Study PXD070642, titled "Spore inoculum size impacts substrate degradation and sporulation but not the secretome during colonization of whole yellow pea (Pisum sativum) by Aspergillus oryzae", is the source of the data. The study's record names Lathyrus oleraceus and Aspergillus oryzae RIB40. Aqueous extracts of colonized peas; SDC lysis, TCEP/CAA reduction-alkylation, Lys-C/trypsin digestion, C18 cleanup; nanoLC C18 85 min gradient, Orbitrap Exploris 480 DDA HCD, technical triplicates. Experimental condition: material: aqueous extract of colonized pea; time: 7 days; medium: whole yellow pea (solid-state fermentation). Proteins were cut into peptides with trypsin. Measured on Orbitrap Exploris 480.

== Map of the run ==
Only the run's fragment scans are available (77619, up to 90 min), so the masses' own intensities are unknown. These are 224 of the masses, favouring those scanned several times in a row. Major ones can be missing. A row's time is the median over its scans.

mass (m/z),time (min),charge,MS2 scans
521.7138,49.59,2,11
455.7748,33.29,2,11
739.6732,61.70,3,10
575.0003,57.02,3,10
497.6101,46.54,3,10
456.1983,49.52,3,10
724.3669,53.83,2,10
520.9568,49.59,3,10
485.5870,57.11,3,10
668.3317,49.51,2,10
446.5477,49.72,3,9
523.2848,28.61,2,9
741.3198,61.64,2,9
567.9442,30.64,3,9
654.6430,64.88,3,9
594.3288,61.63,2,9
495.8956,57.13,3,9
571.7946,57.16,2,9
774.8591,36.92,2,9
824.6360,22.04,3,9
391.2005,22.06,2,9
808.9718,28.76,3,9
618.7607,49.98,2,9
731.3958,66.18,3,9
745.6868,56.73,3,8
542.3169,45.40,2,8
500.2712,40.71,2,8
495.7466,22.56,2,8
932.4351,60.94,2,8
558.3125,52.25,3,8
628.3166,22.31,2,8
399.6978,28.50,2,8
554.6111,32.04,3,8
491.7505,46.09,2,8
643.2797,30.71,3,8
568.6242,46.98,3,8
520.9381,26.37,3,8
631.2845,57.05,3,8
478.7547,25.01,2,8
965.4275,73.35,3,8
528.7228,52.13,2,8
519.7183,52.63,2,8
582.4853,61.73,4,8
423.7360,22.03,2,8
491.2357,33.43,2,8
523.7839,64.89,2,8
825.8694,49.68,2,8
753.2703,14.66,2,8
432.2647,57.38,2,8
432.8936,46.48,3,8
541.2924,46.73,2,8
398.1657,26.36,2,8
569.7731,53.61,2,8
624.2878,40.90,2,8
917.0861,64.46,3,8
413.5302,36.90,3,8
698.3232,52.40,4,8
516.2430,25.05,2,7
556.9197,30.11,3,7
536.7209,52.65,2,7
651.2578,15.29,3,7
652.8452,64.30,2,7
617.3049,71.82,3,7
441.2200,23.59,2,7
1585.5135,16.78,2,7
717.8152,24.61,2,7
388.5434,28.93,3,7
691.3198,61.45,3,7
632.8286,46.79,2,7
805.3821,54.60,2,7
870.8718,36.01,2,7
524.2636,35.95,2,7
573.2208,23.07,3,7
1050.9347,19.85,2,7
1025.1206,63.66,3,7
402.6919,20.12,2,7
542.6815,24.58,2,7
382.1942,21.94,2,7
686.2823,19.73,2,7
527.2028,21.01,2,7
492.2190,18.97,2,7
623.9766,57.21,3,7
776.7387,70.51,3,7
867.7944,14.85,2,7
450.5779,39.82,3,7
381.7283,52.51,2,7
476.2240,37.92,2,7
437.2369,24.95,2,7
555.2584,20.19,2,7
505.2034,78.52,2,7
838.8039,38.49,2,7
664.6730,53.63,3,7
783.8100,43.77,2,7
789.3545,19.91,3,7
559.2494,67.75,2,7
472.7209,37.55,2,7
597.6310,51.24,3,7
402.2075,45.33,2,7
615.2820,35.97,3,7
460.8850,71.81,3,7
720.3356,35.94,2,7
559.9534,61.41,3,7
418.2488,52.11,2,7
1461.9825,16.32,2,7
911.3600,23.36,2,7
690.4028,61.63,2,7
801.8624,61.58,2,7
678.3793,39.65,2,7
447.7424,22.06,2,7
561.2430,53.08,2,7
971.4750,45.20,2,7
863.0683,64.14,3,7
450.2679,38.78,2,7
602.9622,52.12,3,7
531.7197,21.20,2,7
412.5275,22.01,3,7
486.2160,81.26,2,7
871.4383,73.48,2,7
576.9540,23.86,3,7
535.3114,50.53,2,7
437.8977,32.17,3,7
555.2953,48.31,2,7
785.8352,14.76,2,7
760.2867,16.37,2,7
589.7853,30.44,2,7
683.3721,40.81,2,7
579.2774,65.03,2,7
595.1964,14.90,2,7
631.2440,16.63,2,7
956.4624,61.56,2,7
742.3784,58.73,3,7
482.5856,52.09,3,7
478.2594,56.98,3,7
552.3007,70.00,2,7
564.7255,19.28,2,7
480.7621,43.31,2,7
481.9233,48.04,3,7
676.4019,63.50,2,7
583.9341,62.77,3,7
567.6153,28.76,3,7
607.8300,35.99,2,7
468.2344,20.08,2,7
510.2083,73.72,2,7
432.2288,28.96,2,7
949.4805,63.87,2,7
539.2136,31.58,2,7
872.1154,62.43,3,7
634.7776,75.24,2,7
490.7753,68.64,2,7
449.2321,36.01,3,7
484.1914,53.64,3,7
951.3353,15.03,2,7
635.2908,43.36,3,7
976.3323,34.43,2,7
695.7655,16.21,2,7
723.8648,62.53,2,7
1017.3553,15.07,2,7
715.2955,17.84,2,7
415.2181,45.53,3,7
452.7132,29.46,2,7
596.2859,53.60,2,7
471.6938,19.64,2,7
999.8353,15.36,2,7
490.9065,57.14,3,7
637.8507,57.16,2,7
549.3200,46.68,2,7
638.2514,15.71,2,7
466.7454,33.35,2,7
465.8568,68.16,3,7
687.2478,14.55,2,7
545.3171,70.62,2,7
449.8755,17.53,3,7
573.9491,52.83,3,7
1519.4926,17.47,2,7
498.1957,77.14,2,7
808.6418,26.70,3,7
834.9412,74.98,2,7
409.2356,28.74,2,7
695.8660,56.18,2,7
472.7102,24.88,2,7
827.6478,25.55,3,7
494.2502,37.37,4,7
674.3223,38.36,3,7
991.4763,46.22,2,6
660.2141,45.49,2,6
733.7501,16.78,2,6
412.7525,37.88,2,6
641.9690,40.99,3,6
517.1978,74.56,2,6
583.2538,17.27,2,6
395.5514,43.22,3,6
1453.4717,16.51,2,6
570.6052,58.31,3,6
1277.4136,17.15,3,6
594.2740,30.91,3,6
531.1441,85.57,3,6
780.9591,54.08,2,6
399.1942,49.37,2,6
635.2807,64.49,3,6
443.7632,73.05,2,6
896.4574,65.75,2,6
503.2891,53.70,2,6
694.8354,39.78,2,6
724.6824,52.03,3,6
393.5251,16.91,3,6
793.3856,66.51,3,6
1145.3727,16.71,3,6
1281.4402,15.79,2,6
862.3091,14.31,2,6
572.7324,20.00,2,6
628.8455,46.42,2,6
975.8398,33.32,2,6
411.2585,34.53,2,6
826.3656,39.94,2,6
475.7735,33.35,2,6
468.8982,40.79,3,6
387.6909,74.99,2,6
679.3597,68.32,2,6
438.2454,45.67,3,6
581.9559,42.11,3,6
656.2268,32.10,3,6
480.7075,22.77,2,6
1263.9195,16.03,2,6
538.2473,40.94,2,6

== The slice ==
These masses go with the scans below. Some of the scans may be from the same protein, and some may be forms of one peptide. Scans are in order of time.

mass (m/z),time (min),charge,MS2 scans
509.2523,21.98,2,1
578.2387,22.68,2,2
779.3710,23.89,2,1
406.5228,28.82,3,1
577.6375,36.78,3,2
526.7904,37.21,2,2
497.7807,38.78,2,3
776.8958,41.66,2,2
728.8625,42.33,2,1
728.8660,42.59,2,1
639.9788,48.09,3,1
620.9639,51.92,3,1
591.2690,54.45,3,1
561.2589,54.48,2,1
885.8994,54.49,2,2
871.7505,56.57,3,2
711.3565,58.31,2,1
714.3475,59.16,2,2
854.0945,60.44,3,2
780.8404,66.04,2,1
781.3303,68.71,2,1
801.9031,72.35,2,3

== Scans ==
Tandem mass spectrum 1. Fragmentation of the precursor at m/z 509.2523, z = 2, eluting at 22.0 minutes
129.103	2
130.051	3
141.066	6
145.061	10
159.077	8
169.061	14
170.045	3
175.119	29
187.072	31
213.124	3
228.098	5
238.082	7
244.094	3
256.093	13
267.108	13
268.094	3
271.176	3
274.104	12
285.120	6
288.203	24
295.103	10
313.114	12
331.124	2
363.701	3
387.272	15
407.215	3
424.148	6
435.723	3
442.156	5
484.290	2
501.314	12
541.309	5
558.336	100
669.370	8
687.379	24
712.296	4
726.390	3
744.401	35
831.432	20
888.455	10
Interpreted peaks: y1+ (175.119) | y2+ (288.203) | y3+ (387.272) | y4+ (501.314) | y5+ (558.336) | y6+ (687.379) | y7+ (744.401) | y8+ (831.432) | y9+ (888.455) | b2+ (187.072) | b3+ (274.104) | b4+ (331.124) | y2-NH3+ (271.176) | y4-NH3+ (484.290) | y5-NH3+ (541.309) | y6-H2O+ (669.370) | y7-H2O+ (726.390) | y7-H2O++ (363.701) | y8-H2O++ (407.215) | y9-H2O++ (435.723) | b2-H2O+ (169.061) | b3-H2O+ (256.093) | b4-H2O+ (313.114) | b5-H2O+ (442.156) | b8-H2O+ (712.296) | a2+ (159.077) | internal GS (145.061) | internal GEG (244.094)
Leading candidate: EGSGEGNVLR
How sure: 0.99
From: DNA, SC038 (AO090038000131, Q2U395)

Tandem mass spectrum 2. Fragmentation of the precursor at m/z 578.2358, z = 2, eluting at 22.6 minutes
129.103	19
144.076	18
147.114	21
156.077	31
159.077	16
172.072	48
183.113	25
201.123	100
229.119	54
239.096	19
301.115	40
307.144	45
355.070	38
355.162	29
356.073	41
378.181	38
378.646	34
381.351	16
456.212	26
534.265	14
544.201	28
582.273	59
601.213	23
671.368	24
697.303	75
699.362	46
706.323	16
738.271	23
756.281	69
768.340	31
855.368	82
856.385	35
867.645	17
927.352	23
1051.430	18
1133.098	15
Interpreted peaks: y1+ (147.114) | y2+ (307.144) | y3+ (378.181) | y5+ (582.273) | y6+ (697.303) | y7+ (768.340) | y8+ (855.368) | b2+ (172.072) | b3+ (301.115) | y1-H2O+ (129.103) | a2+ (144.076)
Leading candidate: NGESADGFAC(+57.02)K
How sure: 0.90
From: DNA, SC038 (AO090038000131, Q2U395)

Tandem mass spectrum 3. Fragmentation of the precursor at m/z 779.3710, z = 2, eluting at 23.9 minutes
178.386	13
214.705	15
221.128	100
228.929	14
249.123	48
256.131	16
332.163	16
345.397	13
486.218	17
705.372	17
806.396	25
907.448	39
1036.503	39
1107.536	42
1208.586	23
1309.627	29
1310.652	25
Interpreted peaks: y8+ (806.396) | y9+ (907.448) | y10+ (1036.503) | y11+ (1107.536) | y12+ (1208.586) | y13+ (1309.627) | b2+ (249.123) | b3-H2O+ (332.163) | a2+ (221.128)
Leading candidate: TFTTAETTTNANSAK
How sure: 0.90
From: Glucose-6-phosphate isomerase (pgiA, Q9HGZ2)

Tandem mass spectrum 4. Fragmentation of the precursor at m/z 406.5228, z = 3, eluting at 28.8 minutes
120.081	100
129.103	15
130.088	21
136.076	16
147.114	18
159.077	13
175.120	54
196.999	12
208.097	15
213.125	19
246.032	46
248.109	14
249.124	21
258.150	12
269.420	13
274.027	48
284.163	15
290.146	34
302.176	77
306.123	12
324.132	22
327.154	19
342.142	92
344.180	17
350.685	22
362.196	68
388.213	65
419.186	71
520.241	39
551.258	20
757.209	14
Interpreted peaks: y1+ (175.120) | y2+ (290.146) | y3+ (419.186) | y4+ (520.241) | b3+ (324.132) | b5+ (551.258) | b3-H2O+ (306.123) | a2+ (159.077) | immonium F (120.081)
Leading candidate: GEHINFTEDR
How sure: 0.95
From: Glucose-6-phosphate isomerase (pgiA, Q9HGZ2)

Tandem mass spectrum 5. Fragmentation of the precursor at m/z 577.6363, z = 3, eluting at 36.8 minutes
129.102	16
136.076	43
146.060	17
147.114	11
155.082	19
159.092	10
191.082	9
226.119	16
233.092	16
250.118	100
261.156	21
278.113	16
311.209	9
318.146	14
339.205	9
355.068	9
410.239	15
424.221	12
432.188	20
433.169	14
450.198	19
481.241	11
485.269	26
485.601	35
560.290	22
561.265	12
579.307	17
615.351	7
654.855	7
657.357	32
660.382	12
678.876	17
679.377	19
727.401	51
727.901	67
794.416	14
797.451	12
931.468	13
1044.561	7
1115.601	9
Interpreted peaks: y1+ (147.114) | y6+ (657.357) | y7+ (794.416) | y8+ (931.468) | y9+ (1044.561) | y10+ (1115.601) | y13++ (678.876) | y14++ (727.401) | y14+++ (485.269) | b2+ (278.113) | b4+ (432.188) | y1-H2O+ (129.102) | a2+ (250.118) | internal PG (155.082) | internal PGA (226.119) | internal YPG (318.146) | internal PGAI (339.205) | internal PGAIA (410.239) | immonium Y (136.076) | y14+++ M+1 (485.601) | y13++ M+1 (679.377) | y14++ M+1 (727.901)
Leading candidate: NYPGAIAIHHPNVAEK
How sure: 0.99
From: Protease 1 (P15636, Achromobacter lyticus), a common contaminant

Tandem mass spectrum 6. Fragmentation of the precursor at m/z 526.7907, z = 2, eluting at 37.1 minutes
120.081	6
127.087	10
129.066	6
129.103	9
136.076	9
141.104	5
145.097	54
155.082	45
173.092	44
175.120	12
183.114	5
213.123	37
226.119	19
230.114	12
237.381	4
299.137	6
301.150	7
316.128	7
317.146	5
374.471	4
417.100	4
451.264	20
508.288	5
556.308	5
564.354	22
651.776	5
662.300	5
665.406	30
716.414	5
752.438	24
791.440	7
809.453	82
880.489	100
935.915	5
Interpreted peaks: y1+ (175.120) | y3+ (451.264) | y4+ (564.354) | y5+ (665.406) | y6+ (752.438) | y7+ (809.453) | y8+ (880.489) | b2+ (173.092) | b4+ (301.150) | y7-H2O+ (791.440) | b2-H2O+ (155.082) | b3-H2O+ (226.119) | a2+ (145.097) | internal AG (129.066) | internal TAG (230.114) | internal TAGS (317.146) | immonium Y (136.076)
Leading candidate: ATAGSTIYLR
How sure: 0.99
From: DNA, SC038 (AO090038000131, Q2U395)

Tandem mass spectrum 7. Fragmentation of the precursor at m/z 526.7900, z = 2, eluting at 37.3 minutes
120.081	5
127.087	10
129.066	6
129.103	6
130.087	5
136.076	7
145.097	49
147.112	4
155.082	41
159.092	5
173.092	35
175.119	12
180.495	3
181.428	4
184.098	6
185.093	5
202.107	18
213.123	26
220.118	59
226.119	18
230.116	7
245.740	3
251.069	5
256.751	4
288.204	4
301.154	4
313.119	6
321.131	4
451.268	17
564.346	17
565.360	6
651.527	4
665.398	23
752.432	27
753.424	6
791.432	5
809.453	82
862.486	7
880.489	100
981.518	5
The same precursor as scan 6 and at about the same time. Shared peaks include scan 6's b4+, y1+, y3+, y4+, y5+, y6+, y7+ and y8+.
Interpreted peaks: y1+ (175.119) | y2+ (288.204) | y3+ (451.268) | y4+ (564.346) | y5+ (665.398) | y6+ (752.432) | y7+ (809.453) | y8+ (880.489) | b2+ (173.092) | b4+ (301.154) | y8-H2O+ (862.486) | b2-H2O+ (155.082) | b3-H2O+ (226.119) | a2+ (145.097) | internal AG (129.066) | internal TAG (230.116) | immonium Y (136.076)
Leading candidate: ATAGSTIYLR
How sure: 0.99
From: DNA, SC038 (AO090038000131, Q2U395)

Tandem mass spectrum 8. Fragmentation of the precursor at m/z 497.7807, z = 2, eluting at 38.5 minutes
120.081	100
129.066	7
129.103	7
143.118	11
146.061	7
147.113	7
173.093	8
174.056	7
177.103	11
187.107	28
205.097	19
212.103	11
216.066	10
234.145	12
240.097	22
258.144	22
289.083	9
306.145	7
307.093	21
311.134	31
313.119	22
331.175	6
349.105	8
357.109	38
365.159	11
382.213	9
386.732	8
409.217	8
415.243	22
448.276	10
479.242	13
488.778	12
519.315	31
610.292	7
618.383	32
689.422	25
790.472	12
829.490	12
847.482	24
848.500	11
Interpreted peaks: y1+ (147.113) | y2+ (234.145) | y4+ (448.276) | y5+ (519.315) | y6+ (618.383) | y7+ (689.422) | y8+ (790.472) | y9+ (847.482) | b2+ (205.097) | b3+ (306.145) | y1-H2O+ (129.103) | y8-H2O++ (386.732) | y9-H2O+ (829.490) | y9-H2O++ (415.243) | a2+ (177.103) | precursor-H2O++ (488.778) | internal TA (173.093) | immonium F (120.081)
Leading candidate: FGTAVATLSK
How sure: 0.99
From: DNA, SC038 (AO090038000131, Q2U395)

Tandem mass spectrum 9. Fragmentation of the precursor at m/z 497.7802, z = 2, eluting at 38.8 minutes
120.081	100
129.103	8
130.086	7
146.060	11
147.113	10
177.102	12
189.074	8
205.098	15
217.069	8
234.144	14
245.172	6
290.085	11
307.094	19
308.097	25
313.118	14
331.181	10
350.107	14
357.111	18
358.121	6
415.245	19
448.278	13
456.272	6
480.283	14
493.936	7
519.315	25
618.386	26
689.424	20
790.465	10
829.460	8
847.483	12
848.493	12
The same precursor as scan 8 and at about the same time. Shared peaks include scan 8's y1+, y2+, y4+, y5+, y6+, y7+, y8+ and y9+.
Interpreted peaks: y1+ (147.113) | y2+ (234.144) | y4+ (448.278) | y5+ (519.315) | y6+ (618.386) | y7+ (689.424) | y8+ (790.465) | y9+ (847.483) | b2+ (205.098) | y1-H2O+ (129.103) | y1-NH3+ (130.086) | y9-H2O++ (415.245) | a2+ (177.102) | immonium F (120.081) | y9+ M+1 (848.493)
Leading candidate: FGTAVATLSK
How sure: 0.99
From: DNA, SC038 (AO090038000131, Q2U395)

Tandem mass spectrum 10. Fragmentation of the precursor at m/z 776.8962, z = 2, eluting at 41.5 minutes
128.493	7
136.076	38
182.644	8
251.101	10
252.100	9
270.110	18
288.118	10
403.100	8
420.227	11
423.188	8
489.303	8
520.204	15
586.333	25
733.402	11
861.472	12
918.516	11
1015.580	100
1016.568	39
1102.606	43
Interpreted peaks: y4+ (489.303) | y8+ (918.516) | y9+ (1015.580) | y10+ (1102.606) | b3+ (288.118) | b3-H2O+ (270.110) | b5-H2O+ (520.204) | internal YS (251.101) | immonium Y (136.076)
Leading candidate: EGTYSPTTNIQITK
How sure: 0.90
From: DNA, SC038 (AO090038000131, Q2U395)

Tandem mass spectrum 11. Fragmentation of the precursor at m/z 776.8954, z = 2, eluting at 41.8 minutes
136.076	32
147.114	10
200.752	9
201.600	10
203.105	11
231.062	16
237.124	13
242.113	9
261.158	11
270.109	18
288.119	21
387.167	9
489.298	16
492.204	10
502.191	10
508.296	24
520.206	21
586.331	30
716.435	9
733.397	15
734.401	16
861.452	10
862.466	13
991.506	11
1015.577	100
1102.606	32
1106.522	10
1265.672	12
Same precursor as scan 10 and at about the same time. The peaks in common include scan 10's b3+, y4+, y9+ and y10+.
Interpreted peaks: y1+ (147.114) | y4+ (489.298) | y6+ (716.435) | y9+ (1015.577) | y9++ (508.296) | y10+ (1102.606) | y11+ (1265.672) | b3+ (288.119) | b3-H2O+ (270.109) | b5-H2O+ (520.206) | immonium Y (136.076)
Leading candidate: EGTYSPTTNIQITK
How sure: 0.90
From: DNA, SC038 (AO090038000131, Q2U395)

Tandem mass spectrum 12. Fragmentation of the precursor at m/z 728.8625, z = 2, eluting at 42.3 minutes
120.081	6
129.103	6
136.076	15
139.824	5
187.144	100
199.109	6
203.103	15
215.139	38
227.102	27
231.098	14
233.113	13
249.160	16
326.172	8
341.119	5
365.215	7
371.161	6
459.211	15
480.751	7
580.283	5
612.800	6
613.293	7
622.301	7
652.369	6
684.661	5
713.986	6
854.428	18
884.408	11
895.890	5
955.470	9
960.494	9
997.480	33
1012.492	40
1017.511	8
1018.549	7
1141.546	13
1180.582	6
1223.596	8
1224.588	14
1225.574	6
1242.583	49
Interpreted peaks: y3+ (365.215) | y6+ (652.369) | y8+ (854.428) | y9+ (955.470) | y10+ (1012.492) | y11+ (1141.546) | y12+ (1242.583) | b2+ (215.139) | y1-H2O+ (129.103) | y12-H2O+ (1224.588) | y12-NH3+ (1225.574) | y12-H2O++ (612.800) | y12-NH3++ (613.293) | a2+ (187.144) | internal TE-CO (203.103) | internal TE (231.098) | immonium F (120.081)
Leading candidate: TITEGTSDVTSFAK
How sure: 0.99
From: DNA, SC038 (AO090038000459, Q2U2H0)

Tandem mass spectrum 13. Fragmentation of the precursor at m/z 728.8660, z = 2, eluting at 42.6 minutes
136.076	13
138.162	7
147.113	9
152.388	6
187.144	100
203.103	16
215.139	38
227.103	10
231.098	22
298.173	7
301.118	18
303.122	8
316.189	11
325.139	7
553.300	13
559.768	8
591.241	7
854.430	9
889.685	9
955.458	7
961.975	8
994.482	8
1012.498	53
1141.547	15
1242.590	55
The same precursor as scan 12 and at about the same time. The peaks in common include scan 12's b2+, y8+, y10+, y11+ and y12+.
Interpreted peaks: y1+ (147.113) | y5+ (553.300) | y8+ (854.430) | y10+ (1012.498) | y11+ (1141.547) | y12+ (1242.590) | b2+ (215.139) | b3+ (316.189) | y10-H2O+ (994.482) | b3-H2O+ (298.173) | a2+ (187.144) | internal TE-CO (203.103) | internal TE (231.098)
Leading candidate: TITEGTSDVTSFAK
How sure: 0.90
From: DNA, SC038 (AO090038000459, Q2U2H0)

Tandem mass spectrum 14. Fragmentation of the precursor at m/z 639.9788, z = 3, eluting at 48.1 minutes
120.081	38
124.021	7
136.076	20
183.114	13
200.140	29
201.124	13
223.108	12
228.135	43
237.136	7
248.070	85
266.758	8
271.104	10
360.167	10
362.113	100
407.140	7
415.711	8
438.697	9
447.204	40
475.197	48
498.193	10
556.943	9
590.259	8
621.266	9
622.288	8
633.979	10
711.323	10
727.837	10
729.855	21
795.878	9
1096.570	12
Interpreted peaks: y2+ (223.108) | y3+ (360.167) | y6+ (711.323) | y14++ (795.878) | b2+ (228.135) | b13++ (729.855) | a2+ (200.140) | precursor-NH3+++ (633.979) | immonium F (120.081)
Leading candidate: LNVHLDEQGTVHDVHFG with an M+1 precursor
How sure: 0.90
From: DNA, SC038 (AO090038000459, Q2U2H0)

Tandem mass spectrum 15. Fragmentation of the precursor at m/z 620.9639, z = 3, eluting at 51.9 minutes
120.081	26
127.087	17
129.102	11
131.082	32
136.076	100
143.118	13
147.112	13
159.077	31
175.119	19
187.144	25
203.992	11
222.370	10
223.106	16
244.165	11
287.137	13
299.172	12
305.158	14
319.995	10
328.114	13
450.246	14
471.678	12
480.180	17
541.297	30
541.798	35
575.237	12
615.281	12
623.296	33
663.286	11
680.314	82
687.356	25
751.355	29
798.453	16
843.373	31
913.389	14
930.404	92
Interpreted peaks: y1+ (175.119) | y5+ (623.296) | y6+ (680.314) | y7+ (843.373) | y8+ (930.404) | y13++ (751.355) | b2+ (159.077) | y6-NH3+ (663.286) | y8-NH3+ (913.389) | a2+ (131.082) | immonium Y (136.076)
Leading candidate: SAVTIEDTISYGNGYNR with an M+1 precursor
How sure: 0.90
From: DNA, SC038 (AO090038000131, Q2U395)

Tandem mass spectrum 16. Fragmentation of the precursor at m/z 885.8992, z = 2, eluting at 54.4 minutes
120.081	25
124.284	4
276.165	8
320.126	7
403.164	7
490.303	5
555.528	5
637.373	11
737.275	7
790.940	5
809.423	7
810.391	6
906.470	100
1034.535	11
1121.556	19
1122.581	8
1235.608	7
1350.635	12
Interpreted peaks: y2+ (276.165) | y4+ (490.303) | y5+ (637.373) | y7+ (809.423) | y8+ (906.470) | y9+ (1034.535) | y10+ (1121.556) | y11+ (1235.608) | y12+ (1350.635) | b3+ (320.126) | b7+ (737.275) | b4-H2O+ (403.164) | immonium F (120.081)
Leading candidate: DGFTDNSQPGDFTLTR
How sure: 0.99
From: DNA, SC038 (AO090038000131, Q2U395)

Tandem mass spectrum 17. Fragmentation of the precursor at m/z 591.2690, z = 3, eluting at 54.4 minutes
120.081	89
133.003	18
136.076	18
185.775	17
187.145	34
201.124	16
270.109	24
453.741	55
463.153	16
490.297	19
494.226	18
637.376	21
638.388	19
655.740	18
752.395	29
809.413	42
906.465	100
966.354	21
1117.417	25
Interpreted peaks: y4+ (490.297) | y5+ (637.376) | y6+ (752.395) | y7+ (809.413) | y8+ (906.465) | y8++ (453.741) | b11-NH3+ (1117.417) | internal PGD (270.109) | immonium F (120.081)
Leading candidate: DGFTDNSQPGDFTLTR with an M+1 precursor
How sure: 0.90
From: DNA, SC038 (AO090038000131, Q2U395)

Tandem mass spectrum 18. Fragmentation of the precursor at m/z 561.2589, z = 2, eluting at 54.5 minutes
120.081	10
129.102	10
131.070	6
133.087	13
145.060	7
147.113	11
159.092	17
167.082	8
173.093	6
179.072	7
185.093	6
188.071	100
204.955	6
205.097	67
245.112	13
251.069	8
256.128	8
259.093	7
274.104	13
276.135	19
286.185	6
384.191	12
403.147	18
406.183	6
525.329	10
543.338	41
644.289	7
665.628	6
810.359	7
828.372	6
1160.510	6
Interpreted peaks: y1+ (205.097) | y2+ (276.135) | b2+ (145.060) | b3+ (274.104) | b4+ (403.147) | b7+ (644.289) | b9-H2O+ (828.372) | immonium W (159.092)
Leading candidate: SGEEIGATTAW
How sure: 0.99
From: DNA, SC038 (AO090038000131, Q2U395)

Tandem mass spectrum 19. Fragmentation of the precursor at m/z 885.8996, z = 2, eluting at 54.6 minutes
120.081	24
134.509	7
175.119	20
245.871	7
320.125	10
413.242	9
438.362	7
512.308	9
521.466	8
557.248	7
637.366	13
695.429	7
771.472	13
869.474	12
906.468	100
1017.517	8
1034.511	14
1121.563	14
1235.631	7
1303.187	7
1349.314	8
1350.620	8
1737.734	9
Same precursor as scan 16 and at about the same time. The peaks in common include scan 16's b3+, y5+, y8+, y10+ and y12+.
Interpreted peaks: y1+ (175.119) | y5+ (637.366) | y8+ (906.468) | y9+ (1034.511) | y10+ (1121.563) | y12+ (1350.620) | b3+ (320.125) | y9-NH3+ (1017.517) | immonium F (120.081)
Leading candidate: DGFTDNSQPGDFTLTR
How sure: 0.90
From: DNA, SC038 (AO090038000131, Q2U395)

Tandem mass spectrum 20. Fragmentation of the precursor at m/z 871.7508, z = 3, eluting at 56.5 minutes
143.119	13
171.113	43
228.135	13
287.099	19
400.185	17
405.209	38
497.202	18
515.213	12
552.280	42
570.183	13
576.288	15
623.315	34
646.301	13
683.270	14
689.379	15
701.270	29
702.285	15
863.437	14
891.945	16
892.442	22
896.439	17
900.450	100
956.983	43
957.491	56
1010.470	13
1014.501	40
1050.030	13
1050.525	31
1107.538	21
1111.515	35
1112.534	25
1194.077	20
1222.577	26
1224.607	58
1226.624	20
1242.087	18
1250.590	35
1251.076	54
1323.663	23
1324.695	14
Interpreted peaks: y4+ (405.209) | y5+ (552.280) | y6+ (623.315) | y8+ (896.439) | y9+ (1010.470) | y10+ (1111.515) | y11+ (1224.607) | y12+ (1323.663) | y17++ (900.450) | y18++ (956.983) | y19++ (1014.501) | y20++ (1050.030) | y21++ (1107.538) | y25++ (1250.590) | b2+ (171.113) | b3+ (228.135) | b5+ (400.185) | b6+ (515.213) | b8+ (701.270) | y16-NH3++ (863.437) | y17-NH3++ (891.945) | y25-NH3++ (1242.087) | b6-H2O+ (497.202) | b8-H2O+ (683.270) | a2+ (143.119) | internal GGGD (287.099) | y17-NH3++ M+1 (892.442) | y18++ M+1 (957.491) | y20++ M+1 (1050.525)
Leading candidate: LGGGDDADIGPANHVITNC(+57.02)IAFGNSK
How sure: 0.99
From: DNA, SC038 (AO090038000131, Q2U395)

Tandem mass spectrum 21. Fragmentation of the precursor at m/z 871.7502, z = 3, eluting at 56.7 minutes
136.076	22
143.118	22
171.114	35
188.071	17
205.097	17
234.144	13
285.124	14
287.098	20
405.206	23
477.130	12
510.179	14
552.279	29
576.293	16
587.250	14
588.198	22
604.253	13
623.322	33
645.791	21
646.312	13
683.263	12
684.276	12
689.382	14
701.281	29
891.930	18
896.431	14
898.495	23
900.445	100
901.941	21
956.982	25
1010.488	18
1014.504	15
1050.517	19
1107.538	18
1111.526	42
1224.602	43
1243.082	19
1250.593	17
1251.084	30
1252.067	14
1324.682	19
Same precursor as scan 20 and at about the same time. Recurring here: scan 20's y9+, y10+, y11+, y17++, y18++, y19++, y21++ and y25++.
Interpreted peaks: y2+ (234.144) | y4+ (405.206) | y5+ (552.279) | y6+ (623.322) | y8+ (896.431) | y9+ (1010.488) | y10+ (1111.526) | y11+ (1224.602) | y17++ (900.445) | y18++ (956.982) | y19++ (1014.504) | y21++ (1107.538) | y25++ (1250.593) | b2+ (171.114) | b8+ (701.281) | b14++ (645.791) | y17-NH3++ (891.930) | b8-H2O+ (683.263) | a2+ (143.118) | internal FG (205.097) | internal GGGD (287.098) | y25++ M+1 (1251.084)
Leading candidate: LGGGDDADIGPANHVITNC(+57.02)IAFGNSK
How sure: 0.99
From: DNA, SC038 (AO090038000131, Q2U395)

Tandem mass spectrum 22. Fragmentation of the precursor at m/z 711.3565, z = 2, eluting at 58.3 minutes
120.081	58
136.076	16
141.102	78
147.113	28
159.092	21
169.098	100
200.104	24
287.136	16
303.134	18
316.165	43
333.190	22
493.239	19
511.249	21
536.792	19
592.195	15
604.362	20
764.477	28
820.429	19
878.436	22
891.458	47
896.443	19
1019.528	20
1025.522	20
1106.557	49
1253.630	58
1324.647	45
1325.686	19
Interpreted peaks: y1+ (147.113) | y2+ (333.190) | y7+ (820.429) | y8+ (891.458) | y9+ (1019.528) | y10+ (1106.557) | y11+ (1253.630) | y12+ (1324.647) | b2+ (169.098) | b3+ (316.165) | a2+ (141.102) | internal QA (200.104) | internal SQA (287.136) | immonium F (120.081) | immonium W (159.092)
Leading candidate: PAFSQATDLSAWK
How sure: 0.99
From: Glucose-6-phosphate isomerase (pgiA, Q9HGZ2)

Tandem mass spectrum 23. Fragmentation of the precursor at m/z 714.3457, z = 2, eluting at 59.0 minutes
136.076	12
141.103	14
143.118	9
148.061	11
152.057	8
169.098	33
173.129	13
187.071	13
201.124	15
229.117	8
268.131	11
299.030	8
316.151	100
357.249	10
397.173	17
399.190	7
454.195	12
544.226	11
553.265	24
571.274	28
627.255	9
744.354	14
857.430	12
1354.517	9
Interpreted peaks: y1+ (148.061) | y3+ (316.151) | y6+ (571.274) | b2+ (201.124) | b8+ (857.430) | y4-H2O+ (399.190) | y6-H2O+ (553.265) | a2+ (173.129) | internal PA-CO (141.103) | internal PA (169.098) | internal GE (187.071)
Leading candidate: VTIDGEELPGTPAE
How sure: 0.90
From: DNA, SC038 (AO090038000131, Q2U395)

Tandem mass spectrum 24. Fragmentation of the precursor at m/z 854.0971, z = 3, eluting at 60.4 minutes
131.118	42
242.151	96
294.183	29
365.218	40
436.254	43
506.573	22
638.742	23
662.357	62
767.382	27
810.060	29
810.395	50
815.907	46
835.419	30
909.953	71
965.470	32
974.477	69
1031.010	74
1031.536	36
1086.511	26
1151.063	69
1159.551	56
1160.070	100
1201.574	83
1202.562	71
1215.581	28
Interpreted peaks: y2+ (294.183) | y3+ (365.218) | y4+ (436.254) | y18++ (815.907) | y20++ (909.953) | y21++ (974.477) | y22++ (1031.010) | y24++ (1159.551) | b2+ (242.151) | y21-H2O++ (965.470) | y23-H2O++ (1086.511) | y24-NH3++ (1151.063)
Leading candidate: IQQELETSGAGAGHDASTSGLLAAFK with an M+1 precursor
How sure: 0.90
From: Glucose-6-phosphate isomerase (pgiA, Q9HGZ2)

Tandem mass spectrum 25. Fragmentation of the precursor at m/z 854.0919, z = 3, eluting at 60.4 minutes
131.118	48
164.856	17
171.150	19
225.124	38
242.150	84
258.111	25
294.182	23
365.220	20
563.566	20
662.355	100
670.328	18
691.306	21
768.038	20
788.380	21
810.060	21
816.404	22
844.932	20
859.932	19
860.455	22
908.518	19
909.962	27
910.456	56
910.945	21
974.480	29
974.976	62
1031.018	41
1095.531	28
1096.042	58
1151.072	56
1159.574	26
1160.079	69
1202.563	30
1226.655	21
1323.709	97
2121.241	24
Interpreted peaks: y2+ (294.182) | y3+ (365.220) | y20++ (909.962) | y21++ (974.480) | y22++ (1031.018) | y23++ (1095.531) | y24++ (1159.574) | b2+ (242.150) | y24-NH3++ (1151.072) | b2-NH3+ (225.124) | y20++ M+1 (910.456) | y21++ M+1 (974.976) | y23++ M+1 (1096.042) | y24++ M+1 (1160.079)
Leading candidate: IQQELETSGAGAGHDASTSGLLAAFK with an M+1 precursor
How sure: 0.85
Close rivals: anything else [0.15]
From: Glucose-6-phosphate isomerase (pgiA, Q9HGZ2)

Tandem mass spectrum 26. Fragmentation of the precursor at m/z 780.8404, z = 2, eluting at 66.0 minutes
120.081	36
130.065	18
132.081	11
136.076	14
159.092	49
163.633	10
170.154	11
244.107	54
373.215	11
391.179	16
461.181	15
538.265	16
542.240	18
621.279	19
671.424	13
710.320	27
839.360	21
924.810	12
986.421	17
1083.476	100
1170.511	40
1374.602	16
Interpreted peaks: y5+ (538.265) | y7+ (710.320) | y8+ (839.360) | y9+ (986.421) | y10+ (1083.476) | y10++ (542.240) | y11+ (1170.511) | y13+ (1374.602) | b2+ (244.107) | b3+ (391.179) | immonium F (120.081) | immonium Y (136.076) | immonium W (159.092)
Leading candidate: WGFSPFEGDGNGYK
How sure: 0.99
From: DNA, SC038 (AO090038000131, Q2U395)

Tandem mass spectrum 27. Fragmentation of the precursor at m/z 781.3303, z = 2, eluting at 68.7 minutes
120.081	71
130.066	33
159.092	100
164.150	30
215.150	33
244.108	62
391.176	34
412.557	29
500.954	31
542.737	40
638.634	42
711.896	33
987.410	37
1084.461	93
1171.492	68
Against scan 26, the neutral mass is about 0.98 Da heavier. Recurring here: that scan's b2+ and b3+. Shifted by that mass, divided by the ion's charge: scan 26's y9+ to 987.410, y10+ to 1084.461, y10++ to 542.737, y11+ to 1171.492.
Interpreted peaks: y9+ (987.410) | y10+ (1084.461) | y10++ (542.737) | y11+ (1171.492) | b2+ (244.108) | b3+ (391.176) | immonium F (120.081) | immonium W (159.092)
Leading candidate: WGFSPFEGDGN(+0.98)GYK
How sure: 0.75
Close rivals: anything else [0.25]
From: DNA, SC038 (AO090038000131, Q2U395), if the peptide is right

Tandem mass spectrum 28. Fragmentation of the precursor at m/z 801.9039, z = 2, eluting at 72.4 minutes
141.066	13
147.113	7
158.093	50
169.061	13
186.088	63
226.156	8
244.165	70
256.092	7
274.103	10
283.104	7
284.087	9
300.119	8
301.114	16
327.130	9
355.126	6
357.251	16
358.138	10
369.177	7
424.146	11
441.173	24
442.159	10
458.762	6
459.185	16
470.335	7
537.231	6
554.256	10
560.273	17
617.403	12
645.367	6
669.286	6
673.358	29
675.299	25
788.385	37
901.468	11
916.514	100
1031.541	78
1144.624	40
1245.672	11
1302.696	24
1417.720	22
Interpreted peaks: y1+ (147.113) | y2+ (244.165) | y3+ (357.251) | y4+ (470.335) | y5+ (617.403) | y8+ (916.514) | y8++ (458.762) | y9+ (1031.541) | y10+ (1144.624) | y11+ (1245.672) | y12+ (1302.696) | y13+ (1417.720) | b2+ (186.088) | b3+ (301.114) | b4+ (358.138) | b5+ (459.185) | y2-H2O+ (226.156) | b2-NH3+ (169.061) | b3-H2O+ (283.104) | b3-NH3+ (284.087) | b5-H2O+ (441.173) | b5-NH3+ (442.159) | b6-H2O+ (554.256) | b7-H2O+ (669.286) | a2+ (158.093) | internal DGT-H2O (256.092) | internal DGT (274.103) | internal DPS (300.119) | internal PSDFL (560.273) | internal PSDFLL (673.358)
Leading candidate: NADGTIDPSDFLLPK
How sure: 0.99
From: DNA, SC038 (AO090038000131, Q2U395)

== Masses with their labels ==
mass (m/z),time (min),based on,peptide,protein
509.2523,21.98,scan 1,EGSGEGNVLR,"DNA, SC038 (Q2U395)"
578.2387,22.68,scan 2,NGESADGFAC(+57.02)K,"DNA, SC038 (Q2U395)"
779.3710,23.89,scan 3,TFTTAETTTNANSAK,pgiA
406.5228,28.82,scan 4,GEHINFTEDR,pgiA
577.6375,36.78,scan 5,NYPGAIAIHHPNVAEK,"Protease 1 (P15636) of Achromobacter lyticus, a contaminant"
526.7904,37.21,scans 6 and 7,ATAGSTIYLR,"DNA, SC038 (Q2U395)"
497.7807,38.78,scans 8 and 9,FGTAVATLSK,"DNA, SC038 (Q2U395)"
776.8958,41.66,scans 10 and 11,EGTYSPTTNIQITK,"DNA, SC038 (Q2U395)"
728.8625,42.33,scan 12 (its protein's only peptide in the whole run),TITEGTSDVTSFAK,"DNA, SC038 (Q2U2H0) (rests on one peptide)"
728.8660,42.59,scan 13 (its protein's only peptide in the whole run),TITEGTSDVTSFAK,"DNA, SC038 (Q2U2H0) (rests on one peptide)"
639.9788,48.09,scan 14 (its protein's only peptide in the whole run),LNVHLDEQGTVHDVHFG with an M+1 precursor,"DNA, SC038 (Q2U2H0) (rests on one peptide)"
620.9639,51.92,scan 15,SAVTIEDTISYGNGYNR with an M+1 precursor,"DNA, SC038 (Q2U395)"
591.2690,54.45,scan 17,DGFTDNSQPGDFTLTR with an M+1 precursor,"DNA, SC038 (Q2U395)"
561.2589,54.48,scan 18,SGEEIGATTAW,"DNA, SC038 (Q2U395)"
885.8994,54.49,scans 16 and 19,DGFTDNSQPGDFTLTR,"DNA, SC038 (Q2U395)"
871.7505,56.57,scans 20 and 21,LGGGDDADIGPANHVITNC(+57.02)IAFGNSK,"DNA, SC038 (Q2U395)"
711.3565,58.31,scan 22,PAFSQATDLSAWK,pgiA
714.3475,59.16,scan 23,VTIDGEELPGTPAE,"DNA, SC038 (Q2U395)"
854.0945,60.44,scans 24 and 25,IQQELETSGAGAGHDASTSGLLAAFK with an M+1 precursor,pgiA
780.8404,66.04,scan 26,WGFSPFEGDGNGYK,"DNA, SC038 (Q2U395)"
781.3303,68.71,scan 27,WGFSPFEGDGN(+0.98)GYK (uncertain),"DNA, SC038 (Q2U395), if the peptide is right"
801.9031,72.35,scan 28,NADGTIDPSDFLLPK,"DNA, SC038 (Q2U395)"

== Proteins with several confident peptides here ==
- Scans 1, 2, 6, 7, 8, 9, 10, 11, 15, 16, 17, 18, 19, 20, 21, 23, 26 and 28: 12 peptides of DNA, SC038 (AO090038000131, Q2U395). These scans cover residues 76-99, 117-130, 213-233, 252-324, 337-346 and 394-419 of its 419 residues. Scan 27 may belong here too.
- Scans 3, 4, 22, 24 and 25: 4 peptides of Glucose-6-phosphate isomerase (pgiA, Q9HGZ2). These scans cover residues 2-14, 92-101, 217-231 and 522-547 of its 553 residues.
- Scans 12, 13 and 14: 2 peptides of DNA, SC038 (AO090038000459, Q2U2H0). These scans cover residues 55-68 and 93-109 of its 109 residues.